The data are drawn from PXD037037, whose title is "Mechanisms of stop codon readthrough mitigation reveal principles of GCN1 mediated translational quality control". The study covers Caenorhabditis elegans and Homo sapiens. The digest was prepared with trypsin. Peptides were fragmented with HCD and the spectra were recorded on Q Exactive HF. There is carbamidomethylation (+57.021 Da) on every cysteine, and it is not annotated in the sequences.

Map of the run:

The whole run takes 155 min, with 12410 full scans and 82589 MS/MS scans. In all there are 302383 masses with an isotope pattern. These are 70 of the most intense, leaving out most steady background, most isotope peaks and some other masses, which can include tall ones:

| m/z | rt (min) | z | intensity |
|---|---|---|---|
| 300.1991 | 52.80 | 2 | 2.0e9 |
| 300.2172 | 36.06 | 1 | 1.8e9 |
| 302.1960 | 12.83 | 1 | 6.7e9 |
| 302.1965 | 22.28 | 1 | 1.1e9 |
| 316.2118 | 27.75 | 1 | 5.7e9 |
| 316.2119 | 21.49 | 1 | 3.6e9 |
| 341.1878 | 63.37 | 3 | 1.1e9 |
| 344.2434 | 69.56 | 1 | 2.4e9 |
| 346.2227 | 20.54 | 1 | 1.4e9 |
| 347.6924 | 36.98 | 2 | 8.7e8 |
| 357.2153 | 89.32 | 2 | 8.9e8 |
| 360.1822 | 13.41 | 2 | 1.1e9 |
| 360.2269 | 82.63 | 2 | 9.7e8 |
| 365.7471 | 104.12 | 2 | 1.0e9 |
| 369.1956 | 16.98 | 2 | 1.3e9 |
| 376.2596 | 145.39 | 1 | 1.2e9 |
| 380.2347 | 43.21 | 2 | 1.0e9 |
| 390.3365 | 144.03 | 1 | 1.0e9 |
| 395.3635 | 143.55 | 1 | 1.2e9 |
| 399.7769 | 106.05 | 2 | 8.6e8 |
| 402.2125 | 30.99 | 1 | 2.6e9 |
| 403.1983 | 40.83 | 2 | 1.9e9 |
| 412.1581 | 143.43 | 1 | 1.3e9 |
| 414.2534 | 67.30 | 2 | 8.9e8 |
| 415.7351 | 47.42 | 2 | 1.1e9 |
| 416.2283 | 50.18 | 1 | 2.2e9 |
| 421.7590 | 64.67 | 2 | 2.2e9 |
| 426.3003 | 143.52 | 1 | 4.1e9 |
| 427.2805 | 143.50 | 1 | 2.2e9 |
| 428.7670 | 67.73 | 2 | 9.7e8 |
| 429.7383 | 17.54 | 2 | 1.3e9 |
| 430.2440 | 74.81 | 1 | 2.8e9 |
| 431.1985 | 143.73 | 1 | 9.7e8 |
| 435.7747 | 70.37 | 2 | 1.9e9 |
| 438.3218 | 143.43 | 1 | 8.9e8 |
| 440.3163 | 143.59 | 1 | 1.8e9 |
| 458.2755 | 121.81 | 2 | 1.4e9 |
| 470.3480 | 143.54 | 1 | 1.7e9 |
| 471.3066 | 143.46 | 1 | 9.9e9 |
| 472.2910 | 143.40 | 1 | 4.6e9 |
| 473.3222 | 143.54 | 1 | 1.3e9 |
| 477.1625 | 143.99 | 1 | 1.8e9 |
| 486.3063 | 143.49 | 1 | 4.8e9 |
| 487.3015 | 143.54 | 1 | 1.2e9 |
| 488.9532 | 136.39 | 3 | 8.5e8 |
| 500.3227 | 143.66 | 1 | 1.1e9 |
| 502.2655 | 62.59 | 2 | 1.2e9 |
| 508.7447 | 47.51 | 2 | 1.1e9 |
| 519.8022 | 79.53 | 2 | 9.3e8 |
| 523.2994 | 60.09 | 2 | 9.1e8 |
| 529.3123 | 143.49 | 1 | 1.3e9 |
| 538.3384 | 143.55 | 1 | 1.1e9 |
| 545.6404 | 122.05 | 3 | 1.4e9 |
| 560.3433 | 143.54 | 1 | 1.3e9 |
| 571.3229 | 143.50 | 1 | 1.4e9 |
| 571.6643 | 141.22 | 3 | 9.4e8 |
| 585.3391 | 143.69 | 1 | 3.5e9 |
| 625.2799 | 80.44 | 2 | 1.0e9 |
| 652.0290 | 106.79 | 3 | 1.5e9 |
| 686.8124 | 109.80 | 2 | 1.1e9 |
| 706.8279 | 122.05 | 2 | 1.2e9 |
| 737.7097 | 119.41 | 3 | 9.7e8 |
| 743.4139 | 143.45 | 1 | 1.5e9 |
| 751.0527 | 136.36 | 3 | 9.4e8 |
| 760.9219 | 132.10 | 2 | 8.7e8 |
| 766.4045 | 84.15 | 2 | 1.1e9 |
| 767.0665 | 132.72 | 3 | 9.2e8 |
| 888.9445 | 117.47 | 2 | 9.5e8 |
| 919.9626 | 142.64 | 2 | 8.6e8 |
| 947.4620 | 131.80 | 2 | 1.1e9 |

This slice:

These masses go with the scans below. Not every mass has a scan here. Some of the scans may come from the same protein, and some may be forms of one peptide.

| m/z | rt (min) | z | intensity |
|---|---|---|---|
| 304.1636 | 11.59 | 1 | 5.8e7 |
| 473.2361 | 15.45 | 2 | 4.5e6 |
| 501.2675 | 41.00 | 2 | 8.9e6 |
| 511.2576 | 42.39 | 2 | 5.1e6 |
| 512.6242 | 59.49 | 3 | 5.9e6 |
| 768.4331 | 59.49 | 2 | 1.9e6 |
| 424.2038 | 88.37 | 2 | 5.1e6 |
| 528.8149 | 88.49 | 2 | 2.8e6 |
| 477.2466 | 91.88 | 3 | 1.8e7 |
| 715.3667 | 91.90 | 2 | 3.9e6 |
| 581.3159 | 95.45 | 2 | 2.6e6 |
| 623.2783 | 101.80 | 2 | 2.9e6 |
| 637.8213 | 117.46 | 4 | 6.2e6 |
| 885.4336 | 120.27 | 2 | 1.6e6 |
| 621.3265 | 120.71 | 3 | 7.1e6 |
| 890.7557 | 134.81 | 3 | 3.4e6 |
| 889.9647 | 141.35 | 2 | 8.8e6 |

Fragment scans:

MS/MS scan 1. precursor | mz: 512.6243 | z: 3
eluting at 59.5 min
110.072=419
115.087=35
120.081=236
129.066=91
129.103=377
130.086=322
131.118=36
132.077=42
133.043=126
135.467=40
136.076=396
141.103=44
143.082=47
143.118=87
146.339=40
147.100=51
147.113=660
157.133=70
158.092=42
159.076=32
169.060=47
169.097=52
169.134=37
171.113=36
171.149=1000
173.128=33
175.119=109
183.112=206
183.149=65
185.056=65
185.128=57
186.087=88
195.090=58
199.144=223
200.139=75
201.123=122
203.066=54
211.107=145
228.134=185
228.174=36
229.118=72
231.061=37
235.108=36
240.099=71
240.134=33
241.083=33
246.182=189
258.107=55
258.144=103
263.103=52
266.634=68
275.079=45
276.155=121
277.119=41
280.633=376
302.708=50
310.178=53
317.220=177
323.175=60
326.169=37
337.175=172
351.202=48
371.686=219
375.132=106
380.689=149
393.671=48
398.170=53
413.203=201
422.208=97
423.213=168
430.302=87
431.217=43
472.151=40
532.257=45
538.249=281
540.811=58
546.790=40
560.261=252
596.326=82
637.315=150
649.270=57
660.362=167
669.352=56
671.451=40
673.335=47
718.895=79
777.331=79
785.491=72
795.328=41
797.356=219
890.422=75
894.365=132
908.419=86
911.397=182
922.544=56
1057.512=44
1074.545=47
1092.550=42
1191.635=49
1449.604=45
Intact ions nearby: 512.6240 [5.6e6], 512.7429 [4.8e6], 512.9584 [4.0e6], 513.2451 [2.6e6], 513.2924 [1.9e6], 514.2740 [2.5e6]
Marked peaks: 147.11 y1 +K | 246.18 y2 +V | 317.22 y3 +A | 430.30 y4 +L | 671.45 y6 +QL | 785.49 y7 +N | 922.54 y8 +H | 540.81 y10(2+) +GT | 669.35 y12(2+) +EQ | 718.90 y13(2+) +V | 199.14 b2 +VV | 129.10 y1-18 | 130.09 y1-17 | 1191.64 y11-17 | 596.33 y11-17(2+) | 660.36 y12-18(2+) | 310.18 b3-18 | 171.15 a2 | 110.07 H immonium
First choice: VVEQGTHNQLLAVK
How sure: 99%

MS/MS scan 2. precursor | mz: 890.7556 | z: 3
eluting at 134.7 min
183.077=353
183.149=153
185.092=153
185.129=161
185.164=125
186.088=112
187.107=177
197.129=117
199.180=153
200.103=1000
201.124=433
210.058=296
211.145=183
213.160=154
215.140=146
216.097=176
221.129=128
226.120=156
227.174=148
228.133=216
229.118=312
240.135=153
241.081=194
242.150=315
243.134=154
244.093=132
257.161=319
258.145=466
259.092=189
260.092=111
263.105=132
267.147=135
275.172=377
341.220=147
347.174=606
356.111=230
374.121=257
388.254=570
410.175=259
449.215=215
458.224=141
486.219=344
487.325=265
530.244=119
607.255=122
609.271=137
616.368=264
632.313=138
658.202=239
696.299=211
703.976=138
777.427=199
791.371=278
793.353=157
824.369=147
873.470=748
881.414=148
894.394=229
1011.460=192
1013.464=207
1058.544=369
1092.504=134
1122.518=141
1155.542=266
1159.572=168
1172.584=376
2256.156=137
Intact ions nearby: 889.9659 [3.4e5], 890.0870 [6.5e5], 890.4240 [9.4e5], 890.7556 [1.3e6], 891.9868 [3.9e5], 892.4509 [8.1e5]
Marked peaks: 275.17 y2 +QK | 388.25 y3 +I | 487.33 y4 +V | 616.37 y5 +E | 873.47 y8 +GAE | 1058.54 y10 +GQ | 1172.58 y11 +N | 200.10 b2 +AQ | 347.17 b3 +F | 609.27 b5 +FD | 696.30 b6 +S | 824.37 b7 +Q | 257.16 y2-18 | 258.15 y2-17 | 183.08 b2-17 | 341.22 int VIQ | 356.11 int EED-18 | 374.12 int EED
First choice: AQFFDSQSVEEDINGQGAEEVIQK as its M+2 isotope
How sure: 99%

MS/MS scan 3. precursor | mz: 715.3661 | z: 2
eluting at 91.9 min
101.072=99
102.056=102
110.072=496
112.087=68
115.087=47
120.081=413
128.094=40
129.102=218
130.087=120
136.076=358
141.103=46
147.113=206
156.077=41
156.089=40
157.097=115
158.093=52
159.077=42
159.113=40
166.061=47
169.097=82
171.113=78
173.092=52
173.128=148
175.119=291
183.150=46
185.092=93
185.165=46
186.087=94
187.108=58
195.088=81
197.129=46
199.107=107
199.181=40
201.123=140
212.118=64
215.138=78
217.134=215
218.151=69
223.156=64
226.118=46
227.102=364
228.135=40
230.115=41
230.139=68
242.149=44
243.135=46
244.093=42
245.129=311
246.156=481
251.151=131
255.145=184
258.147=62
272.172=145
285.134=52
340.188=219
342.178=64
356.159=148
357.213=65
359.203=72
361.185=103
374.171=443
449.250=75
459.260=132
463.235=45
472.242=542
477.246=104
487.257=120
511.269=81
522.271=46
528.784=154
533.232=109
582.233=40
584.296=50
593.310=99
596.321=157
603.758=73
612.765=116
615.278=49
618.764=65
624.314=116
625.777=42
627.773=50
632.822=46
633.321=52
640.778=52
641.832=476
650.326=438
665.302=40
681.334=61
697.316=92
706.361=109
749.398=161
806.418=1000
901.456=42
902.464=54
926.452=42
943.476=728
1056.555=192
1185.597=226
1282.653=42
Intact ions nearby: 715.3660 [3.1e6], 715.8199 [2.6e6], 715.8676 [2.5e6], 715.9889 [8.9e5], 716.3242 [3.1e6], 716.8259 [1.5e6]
Marked peaks: 175.12 y1 +R | 272.17 y2 +P | 359.20 y3 +S | 522.27 y4 +Y | 593.31 y5 +A | 650.33 y6 +G | 749.40 y7 +V | 806.42 y8 +G | 943.48 y9 +H | 472.24 y9(2+) | 1056.56 y10 +L | 528.78 y10(2+) | 1185.60 y11 +E | 1282.65 y12 +P | 641.83 y12(2+) | 245.13 b2 +FP | 374.17 b3 +E | 487.26 b4 +L | 624.31 b5 +H | 681.33 b6 +G | 158.09 y1-17 | 255.15 y2-17 | 342.18 y3-17 | 926.45 y9-17 | 463.24 y9-18(2+) | 584.30 y11-18(2+) | 632.82 y12-18(2+) | 633.32 y12-17(2+) | 356.16 b3-18 | 217.13 a2 | 459.26 a4 | 596.32 a5 | 706.36 precursor-18(2+) | 129.10 int GV-28 | 157.10 int GV | 185.09 int SP | 195.09 int HG | 199.11 int PE-28 | 215.14 int EL-28 | 223.16 int LH-28 | 227.10 int PE | 228.14 int VGA | 243.14 int EL | 251.15 int LH | 340.19 int PEL | 477.25 int PELH | 102.06 E immonium | 110.07 H immonium | 112.09 R-17 immonium | 120.08 F immonium | 136.08 Y immonium
First choice: FPELHGVGAYSPR
How sure: 99%

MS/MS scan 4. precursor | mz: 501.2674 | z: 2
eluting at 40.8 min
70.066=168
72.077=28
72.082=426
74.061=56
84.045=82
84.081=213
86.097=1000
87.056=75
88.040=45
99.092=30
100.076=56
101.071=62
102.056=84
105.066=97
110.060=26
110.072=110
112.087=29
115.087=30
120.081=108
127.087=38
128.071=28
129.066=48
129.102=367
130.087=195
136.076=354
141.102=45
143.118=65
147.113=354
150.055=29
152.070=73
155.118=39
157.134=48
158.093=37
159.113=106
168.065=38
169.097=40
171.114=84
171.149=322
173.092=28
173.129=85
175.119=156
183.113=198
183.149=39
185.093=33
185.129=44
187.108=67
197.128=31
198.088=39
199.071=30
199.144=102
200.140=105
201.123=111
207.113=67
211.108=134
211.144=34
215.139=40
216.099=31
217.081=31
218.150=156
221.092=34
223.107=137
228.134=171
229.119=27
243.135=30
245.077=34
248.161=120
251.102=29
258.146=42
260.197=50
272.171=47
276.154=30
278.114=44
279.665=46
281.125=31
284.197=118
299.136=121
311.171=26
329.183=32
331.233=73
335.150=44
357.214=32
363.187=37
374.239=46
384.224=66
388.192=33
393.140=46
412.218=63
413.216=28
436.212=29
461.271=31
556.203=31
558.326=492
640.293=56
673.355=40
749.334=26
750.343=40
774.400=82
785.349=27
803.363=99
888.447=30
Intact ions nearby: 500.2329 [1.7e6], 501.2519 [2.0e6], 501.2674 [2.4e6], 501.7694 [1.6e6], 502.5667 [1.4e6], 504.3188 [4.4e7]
Marked peaks: 147.11 y1 +K | 260.20 y2 +I | 374.24 y3 +N | 461.27 y4 +S | 558.33 y5 +P | 279.67 y5(2+) | 673.36 y6 +D | 774.40 y7 +T | 888.45 y8 +N | 228.13 b2 +LN | 329.18 b3 +T | 129.10 y1-18 | 130.09 y1-17 | 357.21 y3-17 | 436.21 y8-17(2+) | 211.11 b2-17 | 311.17 b3-18 | 200.14 a2 | 281.13 int PSN-18 | 299.14 int PSN | 412.22 int PSNI | 70.07 P immonium | 74.06 T immonium | 84.08 K-17 immonium | 86.10 L/I immonium | 87.06 N immonium | 88.04 D immonium
First choice: LNTDPSNIK
How sure: 99%

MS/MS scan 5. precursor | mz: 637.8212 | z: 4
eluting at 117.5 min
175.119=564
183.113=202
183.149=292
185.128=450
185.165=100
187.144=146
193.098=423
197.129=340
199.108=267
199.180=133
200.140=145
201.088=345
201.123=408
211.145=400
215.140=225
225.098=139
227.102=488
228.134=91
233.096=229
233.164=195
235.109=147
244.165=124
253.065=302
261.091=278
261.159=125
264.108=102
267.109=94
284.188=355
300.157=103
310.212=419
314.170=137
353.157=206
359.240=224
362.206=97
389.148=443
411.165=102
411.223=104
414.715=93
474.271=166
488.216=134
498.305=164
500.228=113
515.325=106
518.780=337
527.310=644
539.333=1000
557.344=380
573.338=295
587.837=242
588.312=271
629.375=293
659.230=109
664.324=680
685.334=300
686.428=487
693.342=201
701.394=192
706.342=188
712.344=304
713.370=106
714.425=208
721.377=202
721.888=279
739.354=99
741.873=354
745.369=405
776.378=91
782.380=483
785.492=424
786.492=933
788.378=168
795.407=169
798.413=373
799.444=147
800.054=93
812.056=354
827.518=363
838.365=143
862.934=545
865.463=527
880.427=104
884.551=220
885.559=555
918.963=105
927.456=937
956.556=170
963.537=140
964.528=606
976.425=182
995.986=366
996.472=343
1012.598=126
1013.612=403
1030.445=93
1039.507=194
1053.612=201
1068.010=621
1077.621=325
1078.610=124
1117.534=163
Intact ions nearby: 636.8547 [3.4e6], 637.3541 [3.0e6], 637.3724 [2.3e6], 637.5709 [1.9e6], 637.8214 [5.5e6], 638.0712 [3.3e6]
Marked peaks: 175.12 y1 +R | 518.78 y8(2+) | 685.33 y11(2+) +SMD | 741.87 y12(2+) +I | 798.41 y13(2+) +L | 862.93 y14(2+) +E | 927.46 y15(2+) +E | 995.99 y16(2+) +H | 664.32 y16(3+) | 1039.51 y17(2+) +S | 693.34 y17(3+) | 1068.01 y18(2+) +G | 712.34 y18(3+) | 1117.53 y19(2+) +V | 745.37 y19(3+) | 788.38 y20(3+) +E | 812.06 y21(3+) +A | 185.13 b2 +IA | 314.17 b3 +E | 300.16 int AEV | 411.17 int GSHE
First choice: IAEVGSHEELISMDREYSNLVR as its M+1 isotope
How sure: 99%

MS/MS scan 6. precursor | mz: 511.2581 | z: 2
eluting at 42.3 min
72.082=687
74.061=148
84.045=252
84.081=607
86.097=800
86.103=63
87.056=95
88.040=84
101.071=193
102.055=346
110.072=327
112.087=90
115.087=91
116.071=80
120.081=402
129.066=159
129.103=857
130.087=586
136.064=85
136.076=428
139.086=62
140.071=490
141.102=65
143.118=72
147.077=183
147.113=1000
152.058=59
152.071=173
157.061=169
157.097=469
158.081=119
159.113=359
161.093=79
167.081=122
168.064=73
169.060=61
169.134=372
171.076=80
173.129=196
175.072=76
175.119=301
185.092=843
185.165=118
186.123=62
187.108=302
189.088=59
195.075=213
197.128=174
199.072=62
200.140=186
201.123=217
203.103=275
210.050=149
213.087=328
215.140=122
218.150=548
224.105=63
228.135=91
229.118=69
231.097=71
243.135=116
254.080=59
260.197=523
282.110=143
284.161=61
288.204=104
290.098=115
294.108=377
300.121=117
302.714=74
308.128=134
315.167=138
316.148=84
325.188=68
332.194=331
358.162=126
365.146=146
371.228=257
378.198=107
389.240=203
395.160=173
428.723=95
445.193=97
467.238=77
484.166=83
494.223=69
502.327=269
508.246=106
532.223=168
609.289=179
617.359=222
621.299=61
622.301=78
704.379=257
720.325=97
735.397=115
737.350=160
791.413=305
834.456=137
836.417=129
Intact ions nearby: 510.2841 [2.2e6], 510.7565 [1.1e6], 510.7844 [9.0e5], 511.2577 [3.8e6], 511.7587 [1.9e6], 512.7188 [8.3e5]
Marked peaks: 147.11 y1 +K | 260.20 y2 +I | 389.24 y3 +E | 502.33 y4 +I | 617.36 y5 +D | 704.38 y6 +S | 791.41 y7 +S | 231.10 b2 +ET | 129.10 y1-18 | 130.09 y1-17 | 371.23 y3-18 | 213.09 b2-18 | 300.12 b3-18 | 102.06 a1 | 203.10 a2 | 290.10 int SSD | 316.15 int SDI | 358.16 int DIE | 445.19 int SDIE | 74.06 T immonium | 84.05 E-18 immonium | 84.08 K-17 immonium | 86.10 L/I immonium | 88.04 D immonium
First choice: ETSSDIEIK
How sure: 99%

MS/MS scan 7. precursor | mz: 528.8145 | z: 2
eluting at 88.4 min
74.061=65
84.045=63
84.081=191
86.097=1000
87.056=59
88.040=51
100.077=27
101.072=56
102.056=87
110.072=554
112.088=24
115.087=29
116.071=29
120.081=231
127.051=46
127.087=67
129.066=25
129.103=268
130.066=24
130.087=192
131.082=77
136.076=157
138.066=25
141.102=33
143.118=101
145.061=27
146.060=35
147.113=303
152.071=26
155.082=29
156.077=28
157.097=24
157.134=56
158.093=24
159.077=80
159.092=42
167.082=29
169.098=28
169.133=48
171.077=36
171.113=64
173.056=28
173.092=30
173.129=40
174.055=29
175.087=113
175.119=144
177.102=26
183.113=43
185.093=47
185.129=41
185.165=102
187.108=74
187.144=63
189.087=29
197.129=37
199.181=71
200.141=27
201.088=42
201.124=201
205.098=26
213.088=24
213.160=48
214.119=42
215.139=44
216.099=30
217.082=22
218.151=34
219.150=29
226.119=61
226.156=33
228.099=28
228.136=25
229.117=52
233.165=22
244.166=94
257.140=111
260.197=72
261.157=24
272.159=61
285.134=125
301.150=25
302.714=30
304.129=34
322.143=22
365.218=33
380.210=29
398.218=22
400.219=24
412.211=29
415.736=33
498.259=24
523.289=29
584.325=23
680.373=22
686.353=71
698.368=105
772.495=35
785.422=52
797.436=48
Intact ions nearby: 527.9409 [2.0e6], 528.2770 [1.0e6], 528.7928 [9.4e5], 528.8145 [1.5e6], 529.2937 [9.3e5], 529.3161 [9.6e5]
Marked peaks: 147.11 y1 +K | 260.20 y2 +I | 772.50 y7 | 285.13 b2 +HF | 398.22 b3 +L | 584.33 b5 +SV | 698.37 b6 +N | 797.44 b7 +V | 129.10 y1-18 | 130.09 y1-17 | 380.21 b3-18 | 257.14 a2 | 301.15 int SVN | 400.22 int SVNV | 84.08 K-17 immonium | 86.10 L/I immonium | 87.06 N immonium | 110.07 H immonium | 120.08 F immonium
First choice: HFLSVNVIK
How sure: 99%
Looks chimeric with: SAIVYSAFAK (2+), giving 159.08 b2 | 218.15 y2 | 272.16 b3 | 365.22 y3 | 523.29 y5 | 686.35 y6 | 785.42 y7

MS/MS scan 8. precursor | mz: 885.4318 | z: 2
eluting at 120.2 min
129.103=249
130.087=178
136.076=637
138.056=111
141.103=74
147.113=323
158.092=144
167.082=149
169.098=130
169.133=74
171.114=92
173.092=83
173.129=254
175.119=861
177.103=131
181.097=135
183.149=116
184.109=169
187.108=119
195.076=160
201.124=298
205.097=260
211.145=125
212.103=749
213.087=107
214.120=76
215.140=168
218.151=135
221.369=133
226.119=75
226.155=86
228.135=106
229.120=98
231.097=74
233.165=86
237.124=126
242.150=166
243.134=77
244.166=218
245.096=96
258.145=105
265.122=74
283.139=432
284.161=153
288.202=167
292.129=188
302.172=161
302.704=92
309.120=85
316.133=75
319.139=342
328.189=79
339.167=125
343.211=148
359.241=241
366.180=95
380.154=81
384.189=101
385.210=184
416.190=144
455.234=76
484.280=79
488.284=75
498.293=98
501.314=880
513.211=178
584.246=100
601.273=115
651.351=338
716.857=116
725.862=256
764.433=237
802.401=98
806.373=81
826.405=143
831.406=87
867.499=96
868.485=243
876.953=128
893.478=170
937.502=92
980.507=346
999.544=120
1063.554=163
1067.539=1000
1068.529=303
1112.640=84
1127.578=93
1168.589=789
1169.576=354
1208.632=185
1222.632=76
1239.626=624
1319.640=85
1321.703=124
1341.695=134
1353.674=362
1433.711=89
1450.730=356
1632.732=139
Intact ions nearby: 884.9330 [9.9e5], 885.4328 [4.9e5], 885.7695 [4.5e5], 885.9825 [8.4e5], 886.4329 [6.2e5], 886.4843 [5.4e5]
Marked peaks: 175.12 y1 +R | 288.20 y2 +L | 359.24 y3 +A | 488.28 y4 +E | 651.35 y5 +Y | 764.43 y6 +I | 893.48 y7 +E | 980.51 y8 +S | 1067.54 y9 +S | 1168.59 y10 +T | 1239.63 y11 +A | 1353.67 y12 +N | 1450.73 y13 +P | 725.86 y13(2+) | 205.10 b2 +FG | 319.14 b3 +N | 416.19 b4 +P | 601.27 b6 +NA | 158.09 y1-17 | 716.86 y13-18(2+) | 513.21 b5-17 | 584.25 b6-17 | 177.10 a2 | 173.09 int AT | 184.11 int NP-28 | 212.10 int NP | 215.14 int EI-28 | 243.13 int EI | 283.14 int PNA | 384.19 int PNAT | 136.08 Y immonium
First choice: FGNPNATSSEIYEALR as its M+1 isotope
How sure: 99%

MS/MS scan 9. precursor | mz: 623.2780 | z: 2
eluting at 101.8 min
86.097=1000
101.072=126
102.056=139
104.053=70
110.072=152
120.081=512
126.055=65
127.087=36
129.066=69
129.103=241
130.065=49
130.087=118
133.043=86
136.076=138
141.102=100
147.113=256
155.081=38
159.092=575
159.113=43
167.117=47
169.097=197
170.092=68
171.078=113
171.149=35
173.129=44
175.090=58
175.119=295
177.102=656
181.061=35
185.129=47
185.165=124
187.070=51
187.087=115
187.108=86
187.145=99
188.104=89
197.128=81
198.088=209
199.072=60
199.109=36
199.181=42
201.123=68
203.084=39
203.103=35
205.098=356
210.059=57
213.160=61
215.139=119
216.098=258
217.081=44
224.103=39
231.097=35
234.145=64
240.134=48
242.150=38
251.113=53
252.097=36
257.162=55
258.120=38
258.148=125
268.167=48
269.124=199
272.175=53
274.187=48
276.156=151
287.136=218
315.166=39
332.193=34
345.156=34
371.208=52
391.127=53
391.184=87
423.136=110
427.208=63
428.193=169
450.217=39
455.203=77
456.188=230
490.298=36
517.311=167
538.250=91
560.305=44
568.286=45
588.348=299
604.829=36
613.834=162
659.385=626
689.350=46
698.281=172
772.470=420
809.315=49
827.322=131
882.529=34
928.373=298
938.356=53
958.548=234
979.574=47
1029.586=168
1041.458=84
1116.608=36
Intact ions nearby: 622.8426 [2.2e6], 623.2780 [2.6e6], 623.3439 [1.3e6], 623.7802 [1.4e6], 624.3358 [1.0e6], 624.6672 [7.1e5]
Marked peaks: 147.11 y1 +K | 276.16 y2 +E | 391.18 y3 +D | 538.25 y4 +F | 698.28 y5 +C | 827.32 y6 +E | 928.37 y7 +T | 1041.46 y8 +L | 205.10 b2 +GF | 129.10 y1-18 | 130.09 y1-17 | 258.15 y2-18 | 809.32 y6-18 | 187.09 b2-18 | 177.10 a2 | 391.13 int TEC | 423.14 int CFD | 86.10 L/I immonium | 102.06 E immonium | 120.08 F immonium | 133.04 C(cam) immonium
First choice: GFLTECFDEK
How sure: 99%
Looks chimeric with: QSAWLAAGSVVR (2+), giving 175.12 y1 | 216.10 b2 | 274.19 y2 | 287.14 b3 | 517.31 y5 | 588.35 y6 | 659.39 y7 | 772.47 y8 | 958.55 y9 | 1029.59 y10

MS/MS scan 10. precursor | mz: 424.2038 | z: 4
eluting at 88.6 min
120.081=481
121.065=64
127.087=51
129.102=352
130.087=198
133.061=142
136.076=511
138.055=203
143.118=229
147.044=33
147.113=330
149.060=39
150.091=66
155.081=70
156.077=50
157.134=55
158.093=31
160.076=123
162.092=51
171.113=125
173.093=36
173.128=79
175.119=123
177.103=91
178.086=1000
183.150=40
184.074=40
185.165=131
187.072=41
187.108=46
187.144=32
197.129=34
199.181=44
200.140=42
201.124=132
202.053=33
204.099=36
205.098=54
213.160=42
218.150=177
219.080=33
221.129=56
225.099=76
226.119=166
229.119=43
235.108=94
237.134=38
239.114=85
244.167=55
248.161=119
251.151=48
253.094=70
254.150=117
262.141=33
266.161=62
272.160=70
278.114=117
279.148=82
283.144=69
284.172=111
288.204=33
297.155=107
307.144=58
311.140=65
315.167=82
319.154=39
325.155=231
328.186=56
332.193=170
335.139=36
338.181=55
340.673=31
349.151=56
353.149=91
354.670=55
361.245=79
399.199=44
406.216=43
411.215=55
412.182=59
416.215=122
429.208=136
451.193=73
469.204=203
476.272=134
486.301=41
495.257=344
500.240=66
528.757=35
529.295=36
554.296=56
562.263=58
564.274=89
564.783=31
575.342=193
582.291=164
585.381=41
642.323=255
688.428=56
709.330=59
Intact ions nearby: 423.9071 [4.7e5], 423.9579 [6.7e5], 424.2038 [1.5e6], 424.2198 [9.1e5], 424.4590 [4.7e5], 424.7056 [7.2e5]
Marked peaks: 147.11 y1 +K | 284.17 y2 +H | 399.20 y3 +D | 562.26 y4 +Y | 709.33 y5 +F | 219.08 b2 +AM(ox) | 129.10 y1-18 | 130.09 y1-17 | 266.16 y2-18 | 564.78 y9-17(2+) | 155.08 b2-64 | 120.08 F immonium | 136.08 Y immonium
First choice: AM(ox)ESLSHLVFYDHK as its M+1 isotope
How sure: 50%

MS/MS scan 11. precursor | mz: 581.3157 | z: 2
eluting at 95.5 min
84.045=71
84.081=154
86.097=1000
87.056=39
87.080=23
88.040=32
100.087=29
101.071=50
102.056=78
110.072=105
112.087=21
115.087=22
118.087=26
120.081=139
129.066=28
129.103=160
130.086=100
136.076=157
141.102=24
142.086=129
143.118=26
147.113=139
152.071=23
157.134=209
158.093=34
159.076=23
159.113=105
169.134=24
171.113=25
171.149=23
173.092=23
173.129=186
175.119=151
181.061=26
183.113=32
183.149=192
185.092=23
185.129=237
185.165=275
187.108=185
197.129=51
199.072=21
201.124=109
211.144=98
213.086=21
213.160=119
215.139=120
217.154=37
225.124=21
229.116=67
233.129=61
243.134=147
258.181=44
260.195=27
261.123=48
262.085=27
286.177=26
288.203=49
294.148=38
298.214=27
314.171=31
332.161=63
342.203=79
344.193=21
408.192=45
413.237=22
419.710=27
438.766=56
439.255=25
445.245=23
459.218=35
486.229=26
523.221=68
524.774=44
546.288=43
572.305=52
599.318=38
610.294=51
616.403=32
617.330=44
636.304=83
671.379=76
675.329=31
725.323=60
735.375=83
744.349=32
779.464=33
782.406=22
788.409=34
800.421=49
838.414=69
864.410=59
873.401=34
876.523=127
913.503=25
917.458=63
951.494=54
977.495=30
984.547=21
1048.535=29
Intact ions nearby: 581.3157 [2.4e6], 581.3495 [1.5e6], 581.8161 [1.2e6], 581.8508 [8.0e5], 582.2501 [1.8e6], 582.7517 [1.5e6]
Marked peaks: 147.11 y1 +K | 294.15 y2 +M(ox) | 408.19 y3 +N | 523.22 y4 +D | 636.30 y5 +L | 735.38 y6 +V | 864.41 y7 +E | 977.50 y8 +I | 1048.54 y9 +A | 524.77 y9(2+) | 185.13 b2 +IA | 298.21 b3 +I | 129.10 y1-18 | 130.09 y1-17 | 344.19 y3-64 | 459.22 y4-64 | 800.42 y7-64 | 913.50 y8-64 | 157.13 a2 | 572.31 precursor-18(2+) | 314.17 int AIE | 342.20 int IEV | 84.05 E-18 immonium | 84.08 K-17 immonium | 86.10 L/I immonium | 87.06 N immonium | 88.04 D immonium | 102.06 E immonium
First choice: IAIEVLDNM(ox)K
How sure: 99%

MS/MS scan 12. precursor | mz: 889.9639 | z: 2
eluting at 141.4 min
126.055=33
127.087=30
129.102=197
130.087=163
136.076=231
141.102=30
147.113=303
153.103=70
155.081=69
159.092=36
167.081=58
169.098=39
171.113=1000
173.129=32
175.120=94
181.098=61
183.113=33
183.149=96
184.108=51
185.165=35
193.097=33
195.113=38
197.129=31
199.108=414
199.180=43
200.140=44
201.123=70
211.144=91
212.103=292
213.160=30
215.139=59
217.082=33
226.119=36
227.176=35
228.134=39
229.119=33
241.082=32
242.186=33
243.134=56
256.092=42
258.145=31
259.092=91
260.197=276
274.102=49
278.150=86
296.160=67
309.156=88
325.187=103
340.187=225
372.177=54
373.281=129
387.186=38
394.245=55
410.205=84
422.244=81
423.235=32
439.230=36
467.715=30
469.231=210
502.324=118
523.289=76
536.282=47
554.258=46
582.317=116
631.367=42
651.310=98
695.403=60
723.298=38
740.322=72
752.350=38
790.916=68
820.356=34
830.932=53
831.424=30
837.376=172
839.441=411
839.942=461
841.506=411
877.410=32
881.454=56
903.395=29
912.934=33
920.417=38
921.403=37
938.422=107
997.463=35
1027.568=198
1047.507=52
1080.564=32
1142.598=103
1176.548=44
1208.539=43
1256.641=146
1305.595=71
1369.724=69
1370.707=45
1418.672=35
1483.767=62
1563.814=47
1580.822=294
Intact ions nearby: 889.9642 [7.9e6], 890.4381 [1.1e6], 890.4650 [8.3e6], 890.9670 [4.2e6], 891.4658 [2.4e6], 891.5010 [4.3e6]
Marked peaks: 147.11 y1 +K | 260.20 y2 +L | 373.28 y3 +L | 502.32 y4 +E | 631.37 y5 +E | 841.51 y7 +PL | 1027.57 y9 +GE | 1142.60 y10 +D | 1256.64 y11 +N | 1369.72 y12 +L | 1483.77 y13 +N | 1580.82 y14 +P | 790.92 y14(2+) | 839.44 y15(2+) +P | 199.11 b2 +TP | 296.16 b3 +P | 410.21 b4 +N | 523.29 b5 +L | 938.42 b9 | 129.10 y1-18 | 130.09 y1-17 | 242.19 y2-18 | 830.93 y15-17(2+) | 181.10 b2-18 | 278.15 b3-18 | 920.42 b9-18 | 921.40 b9-17 | 171.11 a2 | 881.45 precursor-17(2+) | 183.15 int PL-28 | 184.11 int PN-28 | 195.11 int PP | 199.18 int LL-28 | 200.14 int NL-28 | 211.14 int PL | 212.10 int PN | 215.14 int LE-28 | 227.18 int LL | 228.13 int NL | 241.08 int EE-18 | 243.13 int LE | 259.09 int EE | 309.16 int PPN | 325.19 int PNL | 340.19 int EPL | 372.18 int LEE | 422.24 int PPNL | 439.23 int PNLN | 469.23 int EPLE | 536.28 int PPNLN | 554.26 int PNLND | 582.32 int PLEEL | 651.31 int PPNLND | 695.40 int PLEELL | 839.94 y15(2+) isotope
First choice: TPPNLNDGEPLEELLK
How sure: 99%

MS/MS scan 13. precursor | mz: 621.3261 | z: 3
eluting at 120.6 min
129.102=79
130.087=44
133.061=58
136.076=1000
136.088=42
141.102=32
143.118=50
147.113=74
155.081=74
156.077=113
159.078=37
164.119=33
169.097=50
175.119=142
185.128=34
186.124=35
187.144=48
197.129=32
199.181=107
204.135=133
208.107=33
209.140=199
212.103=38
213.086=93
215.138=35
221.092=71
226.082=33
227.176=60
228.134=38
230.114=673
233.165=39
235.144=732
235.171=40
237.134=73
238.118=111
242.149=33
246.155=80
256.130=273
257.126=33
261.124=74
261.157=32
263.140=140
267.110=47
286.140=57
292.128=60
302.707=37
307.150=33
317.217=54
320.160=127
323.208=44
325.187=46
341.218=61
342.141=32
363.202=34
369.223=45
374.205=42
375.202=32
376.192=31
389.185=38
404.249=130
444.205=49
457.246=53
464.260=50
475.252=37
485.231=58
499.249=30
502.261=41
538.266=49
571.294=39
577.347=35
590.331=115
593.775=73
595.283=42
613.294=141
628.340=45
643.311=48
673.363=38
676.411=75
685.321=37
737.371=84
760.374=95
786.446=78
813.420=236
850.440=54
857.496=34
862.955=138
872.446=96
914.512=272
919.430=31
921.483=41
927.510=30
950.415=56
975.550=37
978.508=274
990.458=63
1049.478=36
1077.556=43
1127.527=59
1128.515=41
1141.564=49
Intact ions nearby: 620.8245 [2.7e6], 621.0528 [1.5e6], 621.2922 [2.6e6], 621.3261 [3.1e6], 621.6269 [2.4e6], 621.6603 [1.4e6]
Marked peaks: 175.12 y1 +R | 246.16 y2 +A | 464.26 y4 +AF | 577.35 y5 +I | 676.41 y6 +V | 975.55 y9 +IAD | 813.42 y14(2+) | 862.96 y15(2+) +V | 237.13 b2 +HV | 444.21 b7(2+) | 593.78 b10(2+) +IAD | 643.31 b11(2+) +V | 376.19 y3-17 | 209.14 a2 | 286.14 int ADV | 136.08 Y immonium
First choice: HVYSREDIADVIAFAR
How sure: 99%
Looks chimeric with: VYGALM(ox)WSLGK (2+), giving 147.11 y1 | 204.14 y2 | 263.14 b2 | 317.22 y3 | 320.16 b3 | 404.25 y4 | 590.33 y5 | 921.48 y8 | 978.51 y9 | 1141.56 y10

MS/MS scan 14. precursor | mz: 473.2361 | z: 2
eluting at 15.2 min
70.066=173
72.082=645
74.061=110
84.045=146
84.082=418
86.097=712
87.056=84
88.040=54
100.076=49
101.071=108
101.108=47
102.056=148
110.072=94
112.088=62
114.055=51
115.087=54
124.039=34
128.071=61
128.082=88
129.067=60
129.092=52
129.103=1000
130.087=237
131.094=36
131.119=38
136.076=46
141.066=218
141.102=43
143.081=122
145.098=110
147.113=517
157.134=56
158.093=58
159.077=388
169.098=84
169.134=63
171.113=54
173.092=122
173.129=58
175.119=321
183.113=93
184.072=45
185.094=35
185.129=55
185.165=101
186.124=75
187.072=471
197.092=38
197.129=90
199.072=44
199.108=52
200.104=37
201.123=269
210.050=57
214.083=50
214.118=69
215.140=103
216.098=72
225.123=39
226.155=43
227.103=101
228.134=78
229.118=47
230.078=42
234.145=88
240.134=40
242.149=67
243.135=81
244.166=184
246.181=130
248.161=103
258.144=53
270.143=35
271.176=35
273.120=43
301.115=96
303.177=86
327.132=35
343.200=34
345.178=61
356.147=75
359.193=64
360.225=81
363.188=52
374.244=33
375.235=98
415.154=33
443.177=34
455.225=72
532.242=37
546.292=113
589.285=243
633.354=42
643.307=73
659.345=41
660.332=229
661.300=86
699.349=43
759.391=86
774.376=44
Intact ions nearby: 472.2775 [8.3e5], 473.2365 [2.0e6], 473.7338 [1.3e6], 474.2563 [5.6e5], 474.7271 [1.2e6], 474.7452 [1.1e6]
Marked peaks: 147.11 y1 +K | 246.18 y2 +V | 360.23 y3 +N | 546.29 y5 +GE | 660.33 y6 +N | 187.07 b2 +GE | 129.10 y1-18 | 130.09 y1-17 | 343.20 y3-17 | 643.31 y6-17 | 159.08 a2 | 258.14 a3 | 301.12 int NGE | 72.08 V immonium | 84.05 E-18 immonium | 84.08 K-17 immonium | 87.06 N immonium | 101.11 K immonium | 102.06 E immonium
First choice: GEVNGENVK
How sure: 90%

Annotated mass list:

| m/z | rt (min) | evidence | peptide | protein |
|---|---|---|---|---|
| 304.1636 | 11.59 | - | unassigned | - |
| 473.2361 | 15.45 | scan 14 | GEVNGENVK | pgp-8 |
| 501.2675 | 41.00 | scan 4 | LNTDPSNIK | pgp-8 |
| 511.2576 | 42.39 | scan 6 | ETSSDIEIK | pgp-8 |
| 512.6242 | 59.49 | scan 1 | VVEQGTHNQLLAVK | pgp-8 |
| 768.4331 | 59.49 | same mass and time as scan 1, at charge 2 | VVEQGTHNQLLAVK | pgp-8 |
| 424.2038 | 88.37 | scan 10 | AM(ox)ESLSHLVFYDHK as its M+1 isotope (only a guess) | hex-1, if the peptide is right |
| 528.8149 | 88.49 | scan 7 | HFLSVNVIK | hex-1 |
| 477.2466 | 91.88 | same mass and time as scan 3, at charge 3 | FPELHGVGAYSPR | hex-1 |
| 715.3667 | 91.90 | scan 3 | FPELHGVGAYSPR | hex-1 |
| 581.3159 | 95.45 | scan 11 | IAIEVLDNM(ox)K | pgp-8 |
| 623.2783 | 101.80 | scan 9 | GFLTECFDEK | hex-1 |
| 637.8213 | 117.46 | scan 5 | IAEVGSHEELISMDREYSNLVR as its M+1 isotope | pgp-8 |
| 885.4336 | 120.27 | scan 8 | FGNPNATSSEIYEALR as its M+1 isotope | pgp-8 |
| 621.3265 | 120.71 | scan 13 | HVYSREDIADVIAFAR | hex-1 |
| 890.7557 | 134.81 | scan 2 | AQFFDSQSVEEDINGQGAEEVIQK as its M+2 isotope | pgp-8 |
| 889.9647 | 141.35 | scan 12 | TPPNLNDGEPLEELLK | pgp-8 |

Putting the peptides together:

- Scans 1, 2, 4, 5, 6, 8, 11, 12 and 14: 9 peptides of p-GlycoProtein related (pgp-8, G5EG03). These scans cover residues 478-493, 594-664, 786-794, 864-873, 1000-1008 and 1217-1230 of its 1243 residues.
- Scans 3, 7, 9 and 13: 4 peptides of Beta-hexosaminidase A (hex-1, Q22492). These scans cover residues 182-190, 221-249 and 273-282 of its 555 residues. Scan 10 may belong here too.